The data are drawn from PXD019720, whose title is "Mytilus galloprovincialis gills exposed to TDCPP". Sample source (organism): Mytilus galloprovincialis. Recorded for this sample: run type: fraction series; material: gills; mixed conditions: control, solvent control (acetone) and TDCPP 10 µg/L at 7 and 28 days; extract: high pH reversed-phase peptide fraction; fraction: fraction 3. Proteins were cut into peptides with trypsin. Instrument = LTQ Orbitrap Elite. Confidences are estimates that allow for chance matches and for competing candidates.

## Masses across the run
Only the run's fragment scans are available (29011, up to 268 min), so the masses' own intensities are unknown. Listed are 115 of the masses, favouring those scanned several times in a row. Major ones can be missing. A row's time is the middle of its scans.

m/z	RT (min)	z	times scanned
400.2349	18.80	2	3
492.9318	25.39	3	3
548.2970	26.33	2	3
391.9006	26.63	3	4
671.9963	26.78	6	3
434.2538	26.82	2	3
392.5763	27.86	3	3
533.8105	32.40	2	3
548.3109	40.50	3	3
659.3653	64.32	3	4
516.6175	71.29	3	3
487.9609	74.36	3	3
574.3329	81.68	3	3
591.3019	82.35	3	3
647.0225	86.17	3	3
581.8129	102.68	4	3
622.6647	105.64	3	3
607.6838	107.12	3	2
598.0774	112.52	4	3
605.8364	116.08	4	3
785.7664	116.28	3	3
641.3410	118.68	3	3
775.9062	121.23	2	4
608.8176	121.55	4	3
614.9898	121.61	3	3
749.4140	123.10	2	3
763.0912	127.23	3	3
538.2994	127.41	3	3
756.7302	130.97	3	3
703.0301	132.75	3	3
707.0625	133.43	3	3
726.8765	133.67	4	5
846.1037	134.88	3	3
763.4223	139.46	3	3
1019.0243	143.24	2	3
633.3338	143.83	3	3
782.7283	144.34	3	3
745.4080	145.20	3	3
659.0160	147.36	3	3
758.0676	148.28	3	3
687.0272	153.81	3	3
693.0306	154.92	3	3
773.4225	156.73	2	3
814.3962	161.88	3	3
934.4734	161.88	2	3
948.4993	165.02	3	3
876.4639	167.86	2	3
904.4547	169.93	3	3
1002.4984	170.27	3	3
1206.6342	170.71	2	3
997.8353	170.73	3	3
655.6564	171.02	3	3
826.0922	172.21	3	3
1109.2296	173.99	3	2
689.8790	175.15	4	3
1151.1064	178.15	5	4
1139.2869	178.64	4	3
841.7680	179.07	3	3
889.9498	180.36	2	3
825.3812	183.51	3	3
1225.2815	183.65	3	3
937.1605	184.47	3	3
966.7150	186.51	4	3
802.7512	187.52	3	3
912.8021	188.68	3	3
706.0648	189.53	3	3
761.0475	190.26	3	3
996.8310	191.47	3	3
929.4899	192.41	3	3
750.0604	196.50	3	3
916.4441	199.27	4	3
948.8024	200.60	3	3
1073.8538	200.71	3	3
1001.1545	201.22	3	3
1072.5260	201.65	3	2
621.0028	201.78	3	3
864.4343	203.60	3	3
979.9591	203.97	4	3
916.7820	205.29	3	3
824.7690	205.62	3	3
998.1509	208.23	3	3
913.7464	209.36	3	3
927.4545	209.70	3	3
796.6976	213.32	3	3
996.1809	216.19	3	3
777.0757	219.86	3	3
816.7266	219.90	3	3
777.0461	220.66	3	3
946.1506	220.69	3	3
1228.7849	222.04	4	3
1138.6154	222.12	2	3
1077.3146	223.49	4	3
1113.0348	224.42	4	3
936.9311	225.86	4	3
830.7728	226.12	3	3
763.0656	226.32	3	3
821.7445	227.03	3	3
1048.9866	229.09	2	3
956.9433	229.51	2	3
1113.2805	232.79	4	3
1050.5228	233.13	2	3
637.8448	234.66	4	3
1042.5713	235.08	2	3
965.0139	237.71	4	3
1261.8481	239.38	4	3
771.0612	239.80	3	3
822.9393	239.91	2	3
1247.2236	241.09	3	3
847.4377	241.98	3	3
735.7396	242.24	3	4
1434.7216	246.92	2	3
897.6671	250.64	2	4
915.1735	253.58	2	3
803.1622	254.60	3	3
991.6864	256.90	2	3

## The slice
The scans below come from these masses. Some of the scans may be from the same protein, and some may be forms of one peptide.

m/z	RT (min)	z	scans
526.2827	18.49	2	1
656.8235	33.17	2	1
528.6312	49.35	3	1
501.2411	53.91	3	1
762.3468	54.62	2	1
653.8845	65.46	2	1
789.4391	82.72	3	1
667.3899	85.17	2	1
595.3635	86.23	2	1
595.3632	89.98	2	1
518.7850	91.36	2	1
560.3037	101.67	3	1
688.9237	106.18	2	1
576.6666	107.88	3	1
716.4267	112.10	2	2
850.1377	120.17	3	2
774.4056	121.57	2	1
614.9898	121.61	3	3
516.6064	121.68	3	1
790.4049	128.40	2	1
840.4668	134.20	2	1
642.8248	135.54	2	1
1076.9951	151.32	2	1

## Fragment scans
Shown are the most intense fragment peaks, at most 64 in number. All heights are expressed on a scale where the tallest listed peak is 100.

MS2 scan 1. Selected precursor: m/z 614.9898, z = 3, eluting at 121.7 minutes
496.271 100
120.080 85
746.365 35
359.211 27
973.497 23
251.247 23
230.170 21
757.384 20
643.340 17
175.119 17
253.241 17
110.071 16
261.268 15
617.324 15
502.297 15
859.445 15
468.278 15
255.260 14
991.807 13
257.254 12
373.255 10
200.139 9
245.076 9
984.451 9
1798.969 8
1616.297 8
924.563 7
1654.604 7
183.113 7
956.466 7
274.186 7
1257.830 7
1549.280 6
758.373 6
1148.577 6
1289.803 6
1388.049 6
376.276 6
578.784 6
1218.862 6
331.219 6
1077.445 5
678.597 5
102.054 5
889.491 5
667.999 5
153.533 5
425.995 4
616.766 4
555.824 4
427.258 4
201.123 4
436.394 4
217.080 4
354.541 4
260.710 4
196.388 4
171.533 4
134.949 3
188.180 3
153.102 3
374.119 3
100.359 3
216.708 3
Sequence: (tmt)-EHFNINLEDEVVR
Est. probability: 0.99
Other candidates: none
Protein: NAD(P) transhydrogenase, mitochondrial (MGAL_10B079845, A0A8B6HSX3)
What each peak is: b2 496.271, imm(F) 120.080, y6 746.365, b1 359.211, y8 973.497, intact tag 230.170, b4 757.384, b3 643.340, y1 175.119, imm(H) 110.071, y5 617.324, y4 502.297, y7 859.445, a2 468.278, y3 373.255, internal ED 245.076, y8-17 956.466, y2 274.186, a1 331.219, imm(E) 102.054, internal ED-28 217.080, internal EDE 374.119

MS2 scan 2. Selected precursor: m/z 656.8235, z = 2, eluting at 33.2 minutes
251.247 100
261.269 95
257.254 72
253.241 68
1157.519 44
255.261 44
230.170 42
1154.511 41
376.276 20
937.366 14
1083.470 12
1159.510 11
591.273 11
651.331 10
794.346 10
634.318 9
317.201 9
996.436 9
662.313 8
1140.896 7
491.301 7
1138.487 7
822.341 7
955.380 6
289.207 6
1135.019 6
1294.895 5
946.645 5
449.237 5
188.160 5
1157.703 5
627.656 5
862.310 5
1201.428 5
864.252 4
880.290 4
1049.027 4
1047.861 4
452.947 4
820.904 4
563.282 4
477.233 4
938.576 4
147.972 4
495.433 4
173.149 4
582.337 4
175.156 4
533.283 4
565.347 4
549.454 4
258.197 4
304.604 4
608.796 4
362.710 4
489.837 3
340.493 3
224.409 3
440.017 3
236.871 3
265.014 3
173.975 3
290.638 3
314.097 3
Sequence: (tmt)-SC(cam)NAC(cam)DK(tmt)
Est. probability: 0.90
Other candidates: none
Protein: Cre-tyr-3 protein (AM593_03153, A0A3R5Q2X6)
What each peak is: intact tag 230.170, y1 376.276, b6 937.366, b3 591.273, y3 651.331, a5 794.346, a4 634.318, b1 317.201, y6 996.436, b4 662.313, y2 491.301, b5 822.341, a1 289.207, a2 449.237, a3 563.282, b2 477.233

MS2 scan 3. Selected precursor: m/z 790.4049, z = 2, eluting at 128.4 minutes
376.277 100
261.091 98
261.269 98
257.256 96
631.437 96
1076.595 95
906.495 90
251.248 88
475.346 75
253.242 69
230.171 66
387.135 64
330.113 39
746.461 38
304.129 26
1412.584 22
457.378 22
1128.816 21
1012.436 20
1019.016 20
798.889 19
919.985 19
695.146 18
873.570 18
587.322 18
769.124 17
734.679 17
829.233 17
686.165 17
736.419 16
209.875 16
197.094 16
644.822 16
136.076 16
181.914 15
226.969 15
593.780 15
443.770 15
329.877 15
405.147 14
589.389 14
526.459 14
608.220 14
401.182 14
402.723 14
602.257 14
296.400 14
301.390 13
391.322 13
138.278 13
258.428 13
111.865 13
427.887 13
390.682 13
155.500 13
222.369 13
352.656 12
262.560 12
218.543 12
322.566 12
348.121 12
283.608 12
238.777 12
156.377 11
Sequence: (ac)-AM(ox)SGVGLC(cam)DGVVK(tmt)
Est. probability: 0.99
Other candidates: none
Protein: Cofilin (MGAL_10B014486, A0A8B6CVU1)
What each peak is: y1 376.277, b2 261.091, y4 631.437, y8 1076.595, y6 906.495, y2 475.346, intact tag 230.171, b4-18 387.135, b3-18 330.113, y5 746.461, b2-64 197.094, b4 405.147, b3 348.121

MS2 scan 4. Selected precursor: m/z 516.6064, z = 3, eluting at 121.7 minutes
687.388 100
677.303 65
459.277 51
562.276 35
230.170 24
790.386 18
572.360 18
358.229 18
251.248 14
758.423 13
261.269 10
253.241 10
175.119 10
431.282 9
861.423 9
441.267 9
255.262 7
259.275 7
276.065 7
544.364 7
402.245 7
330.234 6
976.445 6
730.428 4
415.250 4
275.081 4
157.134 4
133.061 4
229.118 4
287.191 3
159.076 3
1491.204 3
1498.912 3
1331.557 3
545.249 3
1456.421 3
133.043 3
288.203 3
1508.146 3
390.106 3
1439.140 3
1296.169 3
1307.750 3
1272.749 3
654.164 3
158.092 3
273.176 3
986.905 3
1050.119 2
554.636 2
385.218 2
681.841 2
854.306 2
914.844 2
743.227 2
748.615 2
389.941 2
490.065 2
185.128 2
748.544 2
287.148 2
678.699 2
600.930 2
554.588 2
Sequence: (tmt)-GATLDALDC(cam)NLR
Est. probability: 0.99
Other candidates: none
Protein: Uncharacterized protein (MGAL_10B005399, A0A8B6FD06)
What each peak is: b5 687.388, y5 677.303, b3 459.277, y4 562.276, intact tag 230.170, y6 790.386, b4 572.360, b2 358.229, b6 758.423, y1 175.119, a3 431.282, y7 861.423, b3-18 441.267, internal DC(cam) 276.065, a4 544.364, y3 402.245, a2 330.234, y8 976.445, a6 730.428, internal C(cam)N 275.081, internal AL-28 157.134, internal LD 229.118, b1 287.191, y4-17 545.249, imm(C(cam)) 133.043, y2 288.203, internal DC(cam)N 390.106, y1-17 158.092, y3-17 385.218, internal AL 185.128

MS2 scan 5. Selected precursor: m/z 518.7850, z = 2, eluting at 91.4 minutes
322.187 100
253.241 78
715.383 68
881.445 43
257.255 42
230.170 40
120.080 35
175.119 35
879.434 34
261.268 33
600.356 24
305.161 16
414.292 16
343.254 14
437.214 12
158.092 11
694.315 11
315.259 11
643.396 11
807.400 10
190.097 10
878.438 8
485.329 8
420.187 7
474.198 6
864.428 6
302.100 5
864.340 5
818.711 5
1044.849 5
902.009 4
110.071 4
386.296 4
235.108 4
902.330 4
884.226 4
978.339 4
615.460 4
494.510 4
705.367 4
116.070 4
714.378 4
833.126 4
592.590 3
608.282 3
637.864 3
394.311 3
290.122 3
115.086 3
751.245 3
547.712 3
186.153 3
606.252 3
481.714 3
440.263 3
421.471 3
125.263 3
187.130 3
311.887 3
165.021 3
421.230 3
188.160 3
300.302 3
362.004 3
Sequence: (tmt)-LAADDFR
Est. probability: 0.80
Other candidates: none
Protein: Keratin, type I cytoskeletal 10 (KRT10, P13645, Homo sapiens) (or a close relative), a common contaminant, if the peptide is right
What each peak is: y2 322.187, b5 715.383, intact tag 230.170, imm(F) 120.080, y1 175.119, b4 600.356, y2-17 305.161, b2 414.292, b1 343.254, y3 437.214, y1-17 158.092, y6 694.315, a1 315.259, b3 485.329, y3-17 420.187, internal ADD 302.100, a2 386.296, y5-17 606.252

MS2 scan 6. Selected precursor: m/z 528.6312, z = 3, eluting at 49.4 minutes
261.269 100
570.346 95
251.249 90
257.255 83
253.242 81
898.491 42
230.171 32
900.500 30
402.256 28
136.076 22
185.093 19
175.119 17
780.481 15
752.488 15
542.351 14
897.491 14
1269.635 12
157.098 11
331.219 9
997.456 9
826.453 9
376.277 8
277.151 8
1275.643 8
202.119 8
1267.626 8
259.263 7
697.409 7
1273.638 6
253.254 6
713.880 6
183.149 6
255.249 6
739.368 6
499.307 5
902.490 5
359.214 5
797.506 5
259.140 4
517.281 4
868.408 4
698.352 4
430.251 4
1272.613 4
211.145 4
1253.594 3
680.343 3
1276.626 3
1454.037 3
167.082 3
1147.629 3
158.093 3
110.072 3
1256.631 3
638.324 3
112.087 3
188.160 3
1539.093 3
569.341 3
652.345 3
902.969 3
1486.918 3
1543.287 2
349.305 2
Sequence: (tmt)-K(tmt)EETSNYVR
Est. probability: 0.90
Other candidates: none
Protein: Importin N-terminal domain-containing protein (MGAL_10B008018, A0A8B6EVV6)
What each peak is: intact tag 230.171, imm(Y) 136.076, y1 175.119, y8 997.456, y6 739.368, y7 868.408, b6 1147.629, y1-17 158.093, y5 638.324, imm(R-17) 112.087

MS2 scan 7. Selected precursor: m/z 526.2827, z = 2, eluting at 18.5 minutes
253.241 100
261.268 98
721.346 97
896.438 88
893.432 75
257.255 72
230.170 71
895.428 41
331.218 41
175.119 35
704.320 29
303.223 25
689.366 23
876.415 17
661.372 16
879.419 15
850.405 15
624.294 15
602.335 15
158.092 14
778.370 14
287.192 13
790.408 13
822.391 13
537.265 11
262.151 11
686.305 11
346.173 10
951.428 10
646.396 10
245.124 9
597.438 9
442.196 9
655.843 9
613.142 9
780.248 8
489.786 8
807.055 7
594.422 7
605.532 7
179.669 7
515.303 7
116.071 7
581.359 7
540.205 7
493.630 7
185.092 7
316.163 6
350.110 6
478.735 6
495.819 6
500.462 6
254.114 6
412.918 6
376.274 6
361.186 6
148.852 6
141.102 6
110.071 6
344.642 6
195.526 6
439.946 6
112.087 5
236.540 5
Sequence: (tmt)-TPSSSTSR
Est. probability: 0.99
Other candidates: none
Protein: LIM zinc-binding domain-containing protein (MGAL_10B092248A, A0A8B6FBW2)
What each peak is: y7 721.346, intact tag 230.170, b1 331.218, y1 175.119, y7-17 704.320, a1 303.223, b5 689.366, a5 661.372, y6 624.294, b4 602.335, y1-17 158.092, b6 790.408, y5 537.265, y2 262.151, y3-17 346.173, y2-17 245.124, b3 515.303, imm(R-17) 112.087

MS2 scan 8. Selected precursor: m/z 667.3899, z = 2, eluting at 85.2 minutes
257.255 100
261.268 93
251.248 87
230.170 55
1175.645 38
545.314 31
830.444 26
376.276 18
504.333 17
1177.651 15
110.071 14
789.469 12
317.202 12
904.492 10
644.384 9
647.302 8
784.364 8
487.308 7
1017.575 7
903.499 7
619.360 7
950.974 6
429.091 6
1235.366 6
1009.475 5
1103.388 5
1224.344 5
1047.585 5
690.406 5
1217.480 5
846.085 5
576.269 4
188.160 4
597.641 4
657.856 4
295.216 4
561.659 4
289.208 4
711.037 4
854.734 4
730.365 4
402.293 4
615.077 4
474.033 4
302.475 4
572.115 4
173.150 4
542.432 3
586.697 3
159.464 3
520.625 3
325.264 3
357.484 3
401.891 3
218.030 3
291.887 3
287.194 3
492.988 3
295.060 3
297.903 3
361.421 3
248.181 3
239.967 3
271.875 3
Sequence: (tmt)-SIDVADQK(tmt)
Est. probability: 0.99
Other candidates: none
Protein: Protein odr-4 homolog (MGAL_10B011849, A0A8B6DZU3)
What each peak is: intact tag 230.170, b3 545.314, b6 830.444, y1 376.276, y2 504.333, y5 789.469, b1 317.202, y6 904.492, b4 644.384, y2-17 487.308, y7 1017.575, y3 619.360, a1 289.208, a2 402.293

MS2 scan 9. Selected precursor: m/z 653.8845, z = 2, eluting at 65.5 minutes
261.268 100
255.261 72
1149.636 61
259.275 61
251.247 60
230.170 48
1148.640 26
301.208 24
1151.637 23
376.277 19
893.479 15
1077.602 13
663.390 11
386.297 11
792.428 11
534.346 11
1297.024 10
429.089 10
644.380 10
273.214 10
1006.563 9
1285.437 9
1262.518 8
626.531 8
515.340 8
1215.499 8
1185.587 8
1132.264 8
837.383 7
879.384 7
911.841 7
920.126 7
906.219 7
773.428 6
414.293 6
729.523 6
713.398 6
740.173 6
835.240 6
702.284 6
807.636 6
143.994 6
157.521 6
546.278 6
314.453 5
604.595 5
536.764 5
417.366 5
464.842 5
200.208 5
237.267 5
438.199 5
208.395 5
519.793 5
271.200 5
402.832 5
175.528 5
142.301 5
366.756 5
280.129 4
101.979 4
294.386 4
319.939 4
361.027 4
Sequence: (tmt)-AITEEGTK(tmt)
Est. probability: 0.99
Other candidates: none
Protein: B box-type domain-containing protein (MGAL_10B069664, A0A8B6E723)
What each peak is: intact tag 230.170, b1 301.208, y1 376.277, y6 893.479, y4 663.390, a2 386.297, y5 792.428, y3 534.346, b4 644.380, a1 273.214, y7 1006.563, b3 515.340, b5 773.428, b2 414.293

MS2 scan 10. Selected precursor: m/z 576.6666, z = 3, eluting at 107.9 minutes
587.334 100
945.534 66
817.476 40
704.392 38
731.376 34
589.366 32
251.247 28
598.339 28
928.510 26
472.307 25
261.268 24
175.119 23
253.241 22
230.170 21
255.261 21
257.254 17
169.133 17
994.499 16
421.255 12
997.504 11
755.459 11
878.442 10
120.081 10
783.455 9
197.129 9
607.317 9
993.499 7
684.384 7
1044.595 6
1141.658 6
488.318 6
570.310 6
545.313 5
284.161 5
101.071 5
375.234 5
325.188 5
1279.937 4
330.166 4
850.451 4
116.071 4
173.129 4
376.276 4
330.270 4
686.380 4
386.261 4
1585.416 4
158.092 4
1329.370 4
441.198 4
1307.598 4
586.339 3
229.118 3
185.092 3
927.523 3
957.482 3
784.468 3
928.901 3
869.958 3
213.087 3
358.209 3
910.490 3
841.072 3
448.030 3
Sequence: NK(tmt)DPVQLDTLSIR
Est. probability: 0.99
Other candidates: none
Protein: Small nuclear ribonucleoprotein Sm D1 (MGAL_10B054828, A0A8B6FAI5)
What each peak is: b3 587.334, y8 945.534, y7 817.476, y6 704.392, y5 589.366, y8-17 928.510, b2 472.307, y1 175.119, intact tag 230.170, internal PV-28 169.133, a5 755.459, b5 783.455, internal PV 197.129, b4 684.384, y9 1044.595, y10 1141.658, y4 488.318, b8^2 570.310, imm(Q) 101.071, y3 375.234, internal PVQ 325.188, internal LDT 330.166, y6-18 686.380, y1-17 158.092, internal LD 229.118, internal DP-28 185.092, y8-18 927.523, internal DP 213.087, y3-17 358.209

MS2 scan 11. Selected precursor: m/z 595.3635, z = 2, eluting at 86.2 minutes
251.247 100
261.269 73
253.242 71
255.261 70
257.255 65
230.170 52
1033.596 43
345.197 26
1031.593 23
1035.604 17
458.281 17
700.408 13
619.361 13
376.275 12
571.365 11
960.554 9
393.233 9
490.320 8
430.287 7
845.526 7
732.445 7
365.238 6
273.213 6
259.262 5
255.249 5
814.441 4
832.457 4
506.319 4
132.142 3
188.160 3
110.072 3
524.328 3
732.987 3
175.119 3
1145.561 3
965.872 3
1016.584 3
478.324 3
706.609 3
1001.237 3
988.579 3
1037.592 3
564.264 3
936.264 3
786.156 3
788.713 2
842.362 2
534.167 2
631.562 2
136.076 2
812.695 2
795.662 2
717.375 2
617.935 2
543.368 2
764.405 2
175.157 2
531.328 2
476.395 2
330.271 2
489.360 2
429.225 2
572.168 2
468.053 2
Sequence: (tmt)-DLLEGGK(tmt)
Est. probability: 0.95
Other candidates: none
Protein: Cilia- and flagella-associated protein 46 (MGAL_10B045638, A0A8B6CHP5)
What each peak is: intact tag 230.170, b1 345.197, b2 458.281, b4 700.408, y4 619.361, y1 376.275, b3 571.365, y3 490.320, a2 430.287, y6 845.526, y5 732.445, a3 543.368

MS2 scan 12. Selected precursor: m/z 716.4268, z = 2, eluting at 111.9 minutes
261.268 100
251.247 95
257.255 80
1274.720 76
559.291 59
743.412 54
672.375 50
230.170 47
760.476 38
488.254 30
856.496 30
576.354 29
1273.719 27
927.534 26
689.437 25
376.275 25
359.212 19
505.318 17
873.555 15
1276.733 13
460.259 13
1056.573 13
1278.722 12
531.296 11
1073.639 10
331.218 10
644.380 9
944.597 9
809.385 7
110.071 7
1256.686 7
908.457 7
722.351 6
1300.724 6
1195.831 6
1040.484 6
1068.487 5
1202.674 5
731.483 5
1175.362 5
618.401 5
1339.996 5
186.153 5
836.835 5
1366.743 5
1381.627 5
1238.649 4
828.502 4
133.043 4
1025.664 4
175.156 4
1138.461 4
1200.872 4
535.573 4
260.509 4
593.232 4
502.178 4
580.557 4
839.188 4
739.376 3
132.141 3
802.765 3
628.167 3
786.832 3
Sequence: (tmt)-EEAIALAEK(tmt)
Est. probability: 0.99
Other candidates: none
Protein: Elongation factor 2 (MGAL_10B026869, A0A8B6EYD8)
What each peak is: b3 559.291, b5 743.412, b4 672.375, intact tag 230.170, y5 760.476, b2 488.254, b6 856.496, y3 576.354, b7 927.534, y4 689.437, y1 376.275, b1 359.212, y2 505.318, y6 873.555, a2 460.259, b8 1056.573, a3 531.296, y8 1073.639, a1 331.218, a4 644.380, y7 944.597, a6 828.502

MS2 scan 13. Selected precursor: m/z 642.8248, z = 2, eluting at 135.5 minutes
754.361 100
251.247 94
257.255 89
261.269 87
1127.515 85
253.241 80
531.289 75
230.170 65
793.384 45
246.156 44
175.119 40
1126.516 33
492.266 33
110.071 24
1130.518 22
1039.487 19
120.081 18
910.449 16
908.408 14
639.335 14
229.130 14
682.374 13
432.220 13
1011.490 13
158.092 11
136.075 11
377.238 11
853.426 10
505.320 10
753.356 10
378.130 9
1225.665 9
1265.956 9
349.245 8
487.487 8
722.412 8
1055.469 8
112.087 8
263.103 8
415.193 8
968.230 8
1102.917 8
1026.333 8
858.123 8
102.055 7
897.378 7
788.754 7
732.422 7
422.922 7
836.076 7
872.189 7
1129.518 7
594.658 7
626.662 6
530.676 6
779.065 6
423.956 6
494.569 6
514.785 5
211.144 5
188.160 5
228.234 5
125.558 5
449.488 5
Sequence: (tmt)-FDFDVGEAR
Est. probability: 0.99
Other candidates: none
Protein: Elongation factor 2 (MGAL_10B026869, A0A8B6EYD8)
What each peak is: b4 754.361, y5 531.289, intact tag 230.170, y7 793.384, y2 246.156, y1 175.119, b2 492.266, b7 1039.487, imm(F) 120.081, b6 910.449, y8 908.408, b3 639.335, y2-17 229.130, y4 432.220, y1-17 158.092, b1 377.238, b5 853.426, internal DFD 378.130, a1 349.245, imm(R-17) 112.087, y4-17 415.193, imm(E) 102.055

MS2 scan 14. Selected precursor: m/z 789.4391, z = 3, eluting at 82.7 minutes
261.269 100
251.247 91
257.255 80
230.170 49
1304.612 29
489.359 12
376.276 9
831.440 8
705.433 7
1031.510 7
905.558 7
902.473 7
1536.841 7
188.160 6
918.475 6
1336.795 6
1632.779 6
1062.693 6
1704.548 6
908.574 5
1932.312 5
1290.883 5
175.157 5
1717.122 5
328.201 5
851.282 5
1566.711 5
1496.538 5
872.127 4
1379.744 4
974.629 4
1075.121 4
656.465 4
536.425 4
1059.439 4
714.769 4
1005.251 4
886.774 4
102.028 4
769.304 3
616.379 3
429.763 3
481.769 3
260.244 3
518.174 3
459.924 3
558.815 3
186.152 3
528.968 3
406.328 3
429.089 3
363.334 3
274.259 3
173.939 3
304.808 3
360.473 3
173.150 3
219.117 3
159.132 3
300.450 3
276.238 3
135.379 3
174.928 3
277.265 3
Sequence: (ac)-ATGDSK(tmt)AESADK(tmt)SELK(tmt)
Est. probability: 0.90
Other candidates: none
Protein: Prefoldin subunit 3 (MGAL_10B048039, A0A8B6GC26)
What each peak is: intact tag 230.170, b11 1304.612, y2 489.359, y1 376.276, b6 831.440, y4 705.433, b8 1031.510, b7 902.473, y5 1062.693

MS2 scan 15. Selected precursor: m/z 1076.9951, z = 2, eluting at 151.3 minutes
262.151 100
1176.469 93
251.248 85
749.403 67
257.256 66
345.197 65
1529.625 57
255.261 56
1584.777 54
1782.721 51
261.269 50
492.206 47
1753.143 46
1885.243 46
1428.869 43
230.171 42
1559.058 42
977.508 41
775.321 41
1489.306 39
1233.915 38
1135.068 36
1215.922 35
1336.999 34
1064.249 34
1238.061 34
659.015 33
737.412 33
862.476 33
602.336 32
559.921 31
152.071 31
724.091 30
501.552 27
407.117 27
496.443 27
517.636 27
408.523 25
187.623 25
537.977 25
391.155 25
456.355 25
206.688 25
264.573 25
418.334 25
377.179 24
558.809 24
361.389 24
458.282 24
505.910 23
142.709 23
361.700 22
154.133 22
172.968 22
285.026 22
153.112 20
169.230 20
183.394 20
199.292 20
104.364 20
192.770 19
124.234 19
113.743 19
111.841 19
Sequence: (tmt)-DLSGFIDGTENPADDDSR
Est. probability: 0.99
Other candidates: none
Protein: Dyp-type peroxidase C-terminal domain-containing protein (MGAL_10B038734, A0A8B6GYJ9)
What each peak is: y2 262.151, y11 1176.469, b5 749.403, b1 345.197, y4 492.206, intact tag 230.171, b7 977.508, y7 775.321, b6 862.476, b4 602.336, y3 377.179, b2 458.282

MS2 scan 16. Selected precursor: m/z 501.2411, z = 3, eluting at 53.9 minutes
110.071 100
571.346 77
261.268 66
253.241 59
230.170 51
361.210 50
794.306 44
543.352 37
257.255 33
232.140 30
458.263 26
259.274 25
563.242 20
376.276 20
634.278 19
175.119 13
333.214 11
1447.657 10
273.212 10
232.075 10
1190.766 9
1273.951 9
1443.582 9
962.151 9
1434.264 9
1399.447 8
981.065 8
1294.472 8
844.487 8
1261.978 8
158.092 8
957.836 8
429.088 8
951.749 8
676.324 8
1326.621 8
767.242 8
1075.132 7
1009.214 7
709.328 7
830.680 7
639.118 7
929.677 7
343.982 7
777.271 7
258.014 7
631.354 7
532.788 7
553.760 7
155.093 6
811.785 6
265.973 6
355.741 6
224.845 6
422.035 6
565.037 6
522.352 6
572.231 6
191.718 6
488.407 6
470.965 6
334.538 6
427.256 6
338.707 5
Sequence: (tmt)-MPLHC(cam)ASEDGR
Est. probability: 0.99
Other candidates: none
Protein: Uncharacterized protein (MGAL_10B005399, A0A8B6FD06)
What each peak is: imm(H) 110.071, b3 571.346, intact tag 230.170, b1 361.210, y7 794.306, a3 543.352, y2 232.140, b2 458.263, y5 563.242, y6 634.278, y1 175.119, a1 333.214, internal C(cam)A 232.075, y1-17 158.092

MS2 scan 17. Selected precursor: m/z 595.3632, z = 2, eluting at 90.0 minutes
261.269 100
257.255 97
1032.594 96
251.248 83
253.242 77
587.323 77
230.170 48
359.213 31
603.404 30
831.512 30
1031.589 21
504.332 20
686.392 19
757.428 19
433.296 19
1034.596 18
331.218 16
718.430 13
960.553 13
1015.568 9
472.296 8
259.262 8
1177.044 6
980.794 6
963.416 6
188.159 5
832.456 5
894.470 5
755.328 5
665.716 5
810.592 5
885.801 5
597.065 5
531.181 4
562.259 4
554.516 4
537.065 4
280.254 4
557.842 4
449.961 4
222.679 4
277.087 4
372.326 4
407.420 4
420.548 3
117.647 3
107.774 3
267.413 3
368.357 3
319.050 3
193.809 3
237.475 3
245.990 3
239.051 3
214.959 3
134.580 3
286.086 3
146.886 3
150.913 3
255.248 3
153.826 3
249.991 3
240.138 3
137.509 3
Sequence: (tmt)-EIDVAGK(tmt)
Est. probability: 0.98
Other candidates: none
Protein: 40S ribosomal protein S7 (MGAL_10B002301, A0A8B6BRR2)
What each peak is: b3 587.323, intact tag 230.170, b1 359.213, y4 603.404, y6 831.512, y3 504.332, b4 686.392, b5 757.428, y2 433.296, a1 331.218, y5 718.430, b2 472.296

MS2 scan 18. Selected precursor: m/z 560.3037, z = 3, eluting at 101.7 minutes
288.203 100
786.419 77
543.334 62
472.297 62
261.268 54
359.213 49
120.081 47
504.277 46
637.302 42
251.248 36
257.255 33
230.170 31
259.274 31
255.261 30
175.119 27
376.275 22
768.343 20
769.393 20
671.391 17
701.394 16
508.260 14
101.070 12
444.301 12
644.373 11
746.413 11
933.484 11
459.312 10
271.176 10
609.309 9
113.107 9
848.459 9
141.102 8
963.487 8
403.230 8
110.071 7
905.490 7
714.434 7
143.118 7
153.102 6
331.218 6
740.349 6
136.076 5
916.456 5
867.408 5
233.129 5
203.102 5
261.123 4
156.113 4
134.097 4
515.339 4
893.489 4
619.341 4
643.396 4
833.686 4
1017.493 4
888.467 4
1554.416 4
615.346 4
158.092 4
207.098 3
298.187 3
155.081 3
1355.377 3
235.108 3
Sequence: no peptide assigned

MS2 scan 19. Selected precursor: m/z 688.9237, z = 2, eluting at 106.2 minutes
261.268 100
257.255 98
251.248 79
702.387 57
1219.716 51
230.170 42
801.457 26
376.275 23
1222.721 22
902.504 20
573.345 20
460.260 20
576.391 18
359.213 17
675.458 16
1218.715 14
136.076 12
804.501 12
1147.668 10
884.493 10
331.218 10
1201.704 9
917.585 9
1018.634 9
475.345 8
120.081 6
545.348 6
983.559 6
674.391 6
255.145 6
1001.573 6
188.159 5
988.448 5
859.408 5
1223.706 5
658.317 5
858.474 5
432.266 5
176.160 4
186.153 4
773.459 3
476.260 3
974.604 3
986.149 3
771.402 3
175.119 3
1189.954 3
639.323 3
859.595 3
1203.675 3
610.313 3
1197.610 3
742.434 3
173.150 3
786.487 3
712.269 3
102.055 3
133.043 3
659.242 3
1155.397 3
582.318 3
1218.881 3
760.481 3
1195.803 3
Sequence: (tmt)-ETLEVTVK(tmt)
Est. probability: 0.99
Other candidates: none
Protein: Glucosidase 2 subunit beta (MGAL_10B008376, A0A8B6BHJ8)
What each peak is: b4 702.387, intact tag 230.170, b5 801.457, y1 376.275, b6 902.504, b3 573.345, b2 460.260, y3 576.391, b1 359.213, y4 675.458, y5 804.501, b6-18 884.493, a1 331.218, y6 917.585, y7 1018.634, y2 475.345, a3 545.348, b7-18 983.559, a4 674.391, b7 1001.573, a2 432.266, a5 773.459, y5-18 786.487, imm(E) 102.055
Apparently also in the isolation window: (tmt)-RC(cam)ELC(cam)EEGYYGFPR [z=3] - y1 175.119, y4 476.260, y5 639.323, y7 859.408, y8 988.448

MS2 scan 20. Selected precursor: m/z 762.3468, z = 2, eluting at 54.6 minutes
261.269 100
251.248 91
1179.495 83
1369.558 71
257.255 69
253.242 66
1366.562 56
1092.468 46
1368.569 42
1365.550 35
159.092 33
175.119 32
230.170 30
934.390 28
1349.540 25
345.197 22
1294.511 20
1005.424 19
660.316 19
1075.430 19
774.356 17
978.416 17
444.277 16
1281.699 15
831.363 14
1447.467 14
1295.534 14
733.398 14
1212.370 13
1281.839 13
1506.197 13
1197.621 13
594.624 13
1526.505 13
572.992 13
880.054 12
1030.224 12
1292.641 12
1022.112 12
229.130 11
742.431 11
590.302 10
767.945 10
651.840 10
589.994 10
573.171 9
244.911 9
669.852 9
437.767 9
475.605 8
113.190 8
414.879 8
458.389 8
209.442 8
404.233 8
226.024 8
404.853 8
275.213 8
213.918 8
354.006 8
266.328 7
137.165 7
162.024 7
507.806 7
Sequence: (tmt)-DSNNNC(cam)ASWAR
Est. probability: 0.99
Other candidates: none
Protein: Cre-tyr-3 protein (AM593_03153, A0A3R5Q2X6)
What each peak is: y10 1179.495, b8 1092.468, imm(W) 159.092, y1 175.119, intact tag 230.170, b6 934.390, b1 345.197, b7 1005.424, b4 660.316, b8-17 1075.430, b5 774.356, y8 978.416, y2-17 229.130, y5 590.302, a2 404.233

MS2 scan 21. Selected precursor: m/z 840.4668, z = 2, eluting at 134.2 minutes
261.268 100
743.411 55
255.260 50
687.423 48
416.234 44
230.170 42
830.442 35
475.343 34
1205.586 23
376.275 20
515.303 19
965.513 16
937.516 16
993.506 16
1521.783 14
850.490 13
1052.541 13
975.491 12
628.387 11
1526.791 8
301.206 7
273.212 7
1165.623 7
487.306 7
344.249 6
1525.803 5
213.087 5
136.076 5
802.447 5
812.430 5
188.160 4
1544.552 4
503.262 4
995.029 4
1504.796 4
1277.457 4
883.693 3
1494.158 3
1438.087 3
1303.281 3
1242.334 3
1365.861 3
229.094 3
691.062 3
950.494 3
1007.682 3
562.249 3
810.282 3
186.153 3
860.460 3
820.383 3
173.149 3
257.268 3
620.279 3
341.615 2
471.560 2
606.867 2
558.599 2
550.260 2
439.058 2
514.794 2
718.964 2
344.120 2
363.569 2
Sequence: (tmt)-ADVLDSYPDVK(tmt)
Est. probability: 0.99
Other candidates: none
Protein: a variant or close relative of Glutathione S-transferase sigma 2 (J7IEQ6)
What each peak is: b5 743.411, y4 687.423, b2 416.234, intact tag 230.170, b6 830.442, y2 475.343, b9 1205.586, y1 376.275, b3 515.303, a7 965.513, y6 937.516, b7 993.506, y5 850.490, y7 1052.541, b7-18 975.491, b4 628.387, b1 301.206, a1 273.212, y8 1165.623, a3 487.306, internal PD 213.087, imm(Y) 136.076, a6 802.447, b6-18 812.430

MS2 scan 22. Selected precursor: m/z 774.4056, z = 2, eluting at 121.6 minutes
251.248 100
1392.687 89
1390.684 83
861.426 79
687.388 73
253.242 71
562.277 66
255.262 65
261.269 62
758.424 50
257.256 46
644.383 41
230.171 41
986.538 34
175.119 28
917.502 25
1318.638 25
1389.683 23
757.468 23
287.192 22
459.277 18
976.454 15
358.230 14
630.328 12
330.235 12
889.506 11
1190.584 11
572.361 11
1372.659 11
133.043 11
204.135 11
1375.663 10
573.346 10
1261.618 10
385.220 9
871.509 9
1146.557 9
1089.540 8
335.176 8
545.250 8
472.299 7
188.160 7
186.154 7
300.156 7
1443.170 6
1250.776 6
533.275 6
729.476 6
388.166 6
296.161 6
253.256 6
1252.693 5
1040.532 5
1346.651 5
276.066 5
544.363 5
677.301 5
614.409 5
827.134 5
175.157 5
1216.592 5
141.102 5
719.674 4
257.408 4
Same neutral mass as scan 4, in a different charge state and at about the same time. The peaks in common include scan 4's b4, b5, b6, y1, y4, y5, y7 and y8.
Sequence: (tmt)-GATLDALDC(cam)NLR
Est. probability: 0.99
Other candidates: none
Protein: Uncharacterized protein (MGAL_10B005399, A0A8B6FD06)
What each peak is: y7 861.426, b5 687.388, y4 562.277, b6 758.424, intact tag 230.171, b8 986.538, y1 175.119, b1 287.192, b3 459.277, y8 976.454, b2 358.230, a2 330.235, y10 1190.584, b4 572.361, imm(C(cam)) 133.043, y11 1261.618, y3-17 385.220, b7 871.509, b9 1146.557, y9 1089.540, y4-17 545.250, internal LDA 300.156, internal C(cam)NL 388.166, a4 544.363, y5 677.301

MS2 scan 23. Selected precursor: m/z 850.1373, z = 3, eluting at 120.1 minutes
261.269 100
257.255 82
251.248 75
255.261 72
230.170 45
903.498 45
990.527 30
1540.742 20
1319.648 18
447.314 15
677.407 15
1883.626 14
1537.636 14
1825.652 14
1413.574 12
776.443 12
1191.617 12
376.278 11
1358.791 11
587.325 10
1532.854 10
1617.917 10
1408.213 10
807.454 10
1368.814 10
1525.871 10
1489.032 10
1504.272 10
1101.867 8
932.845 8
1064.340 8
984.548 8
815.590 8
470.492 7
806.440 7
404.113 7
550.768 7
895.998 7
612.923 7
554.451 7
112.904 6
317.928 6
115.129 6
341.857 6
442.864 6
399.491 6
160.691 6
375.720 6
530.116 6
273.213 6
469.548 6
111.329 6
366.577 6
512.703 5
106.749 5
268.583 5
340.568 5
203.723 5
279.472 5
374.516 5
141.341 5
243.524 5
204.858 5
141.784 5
Sequence: (tmt)-DLETAK(tmt)LEAESPETEAK(tmt)
Est. probability: 0.99
Other candidates: none
Protein: Glucosidase 2 subunit beta (MGAL_10B008376, A0A8B6BHJ8)
What each peak is: intact tag 230.170, y6 903.498, y7 990.527, y10 1319.648, y2 447.314, y4 677.407, y1 376.278, b8 1358.791, b3 587.325, y5 806.440

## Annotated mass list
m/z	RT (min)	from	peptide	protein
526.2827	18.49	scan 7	(tmt)-TPSSSTSR	LIM zinc-binding domain-containing protein (A0A8B6FBW2)
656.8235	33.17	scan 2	(tmt)-SC(cam)NAC(cam)DK(tmt)	Cre-tyr-3 protein (A0A3R5Q2X6)
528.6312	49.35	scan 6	(tmt)-K(tmt)EETSNYVR	Importin N-terminal domain-containing protein (A0A8B6EVV6)
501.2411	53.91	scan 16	(tmt)-MPLHC(cam)ASEDGR	Uncharacterized protein (A0A8B6FD06)
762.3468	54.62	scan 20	(tmt)-DSNNNC(cam)ASWAR	Cre-tyr-3 protein (A0A3R5Q2X6)
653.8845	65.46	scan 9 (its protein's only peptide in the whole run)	(tmt)-AITEEGTK(tmt)	B box-type domain-containing protein (A0A8B6E723) (rests on one peptide)
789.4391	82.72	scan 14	(ac)-ATGDSK(tmt)AESADK(tmt)SELK(tmt)	Prefoldin subunit 3 (A0A8B6GC26)
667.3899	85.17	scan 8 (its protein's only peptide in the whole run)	(tmt)-SIDVADQK(tmt)	Protein odr-4 homolog (A0A8B6DZU3) (rests on one peptide)
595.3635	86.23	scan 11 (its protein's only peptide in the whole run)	(tmt)-DLLEGGK(tmt)	Cilia- and flagella-associated protein 46 (A0A8B6CHP5) (rests on one peptide)
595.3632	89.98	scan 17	(tmt)-EIDVAGK(tmt)	40S ribosomal protein S7 (A0A8B6BRR2)
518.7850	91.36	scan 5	(tmt)-LAADDFR (uncertain)	KRT10 of Homo sapiens (or a close relative), a contaminant, if the peptide is right
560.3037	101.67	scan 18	unknown	-
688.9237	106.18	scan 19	(tmt)-ETLEVTVK(tmt)	Glucosidase 2 subunit beta (A0A8B6BHJ8)
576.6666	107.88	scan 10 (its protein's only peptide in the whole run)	NK(tmt)DPVQLDTLSIR	Small nuclear ribonucleoprotein Sm D1 (A0A8B6FAI5) (rests on one peptide)
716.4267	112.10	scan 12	(tmt)-EEAIALAEK(tmt)	Elongation factor 2 (A0A8B6EYD8)
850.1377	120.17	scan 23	(tmt)-DLETAK(tmt)LEAESPETEAK(tmt)	Glucosidase 2 subunit beta (A0A8B6BHJ8)
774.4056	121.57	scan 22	(tmt)-GATLDALDC(cam)NLR	Uncharacterized protein (A0A8B6FD06)
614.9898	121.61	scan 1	(tmt)-EHFNINLEDEVVR	NAD(P) transhydrogenase, mitochondrial (A0A8B6HSX3)
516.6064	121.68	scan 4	(tmt)-GATLDALDC(cam)NLR	Uncharacterized protein (A0A8B6FD06)
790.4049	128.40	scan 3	(ac)-AM(ox)SGVGLC(cam)DGVVK(tmt)	Cofilin (A0A8B6CVU1)
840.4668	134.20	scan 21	(tmt)-ADVLDSYPDVK(tmt)	a variant or close relative of Glutathione S-transferase sigma 2 (J7IEQ6)
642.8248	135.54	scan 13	(tmt)-FDFDVGEAR	Elongation factor 2 (A0A8B6EYD8)
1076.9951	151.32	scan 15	(tmt)-DLSGFIDGTENPADDDSR	Dyp-type peroxidase C-terminal domain-containing protein (A0A8B6GYJ9)

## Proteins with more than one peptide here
- Scans 2 and 20: 2 peptides of Cre-tyr-3 protein (AM593_03153, A0A3R5Q2X6). These scans cover residues 90-100 and 164-170 of its 211 residues.
- Scans 4, 16 and 22: 2 peptides of Uncharacterized protein (MGAL_10B005399, A0A8B6FD06). These scans cover residues 235-245 and 322-333 of its 596 residues.
- Scans 12 and 13: 2 peptides of Elongation factor 2 (MGAL_10B026869, A0A8B6EYD8). These scans cover residues 294-302 and 623-631 of its 842 residues.
- Scans 19 and 23: 2 peptides of Glucosidase 2 subunit beta (MGAL_10B008376, A0A8B6BHJ8). These scans cover residues 176-200 of its 559 residues.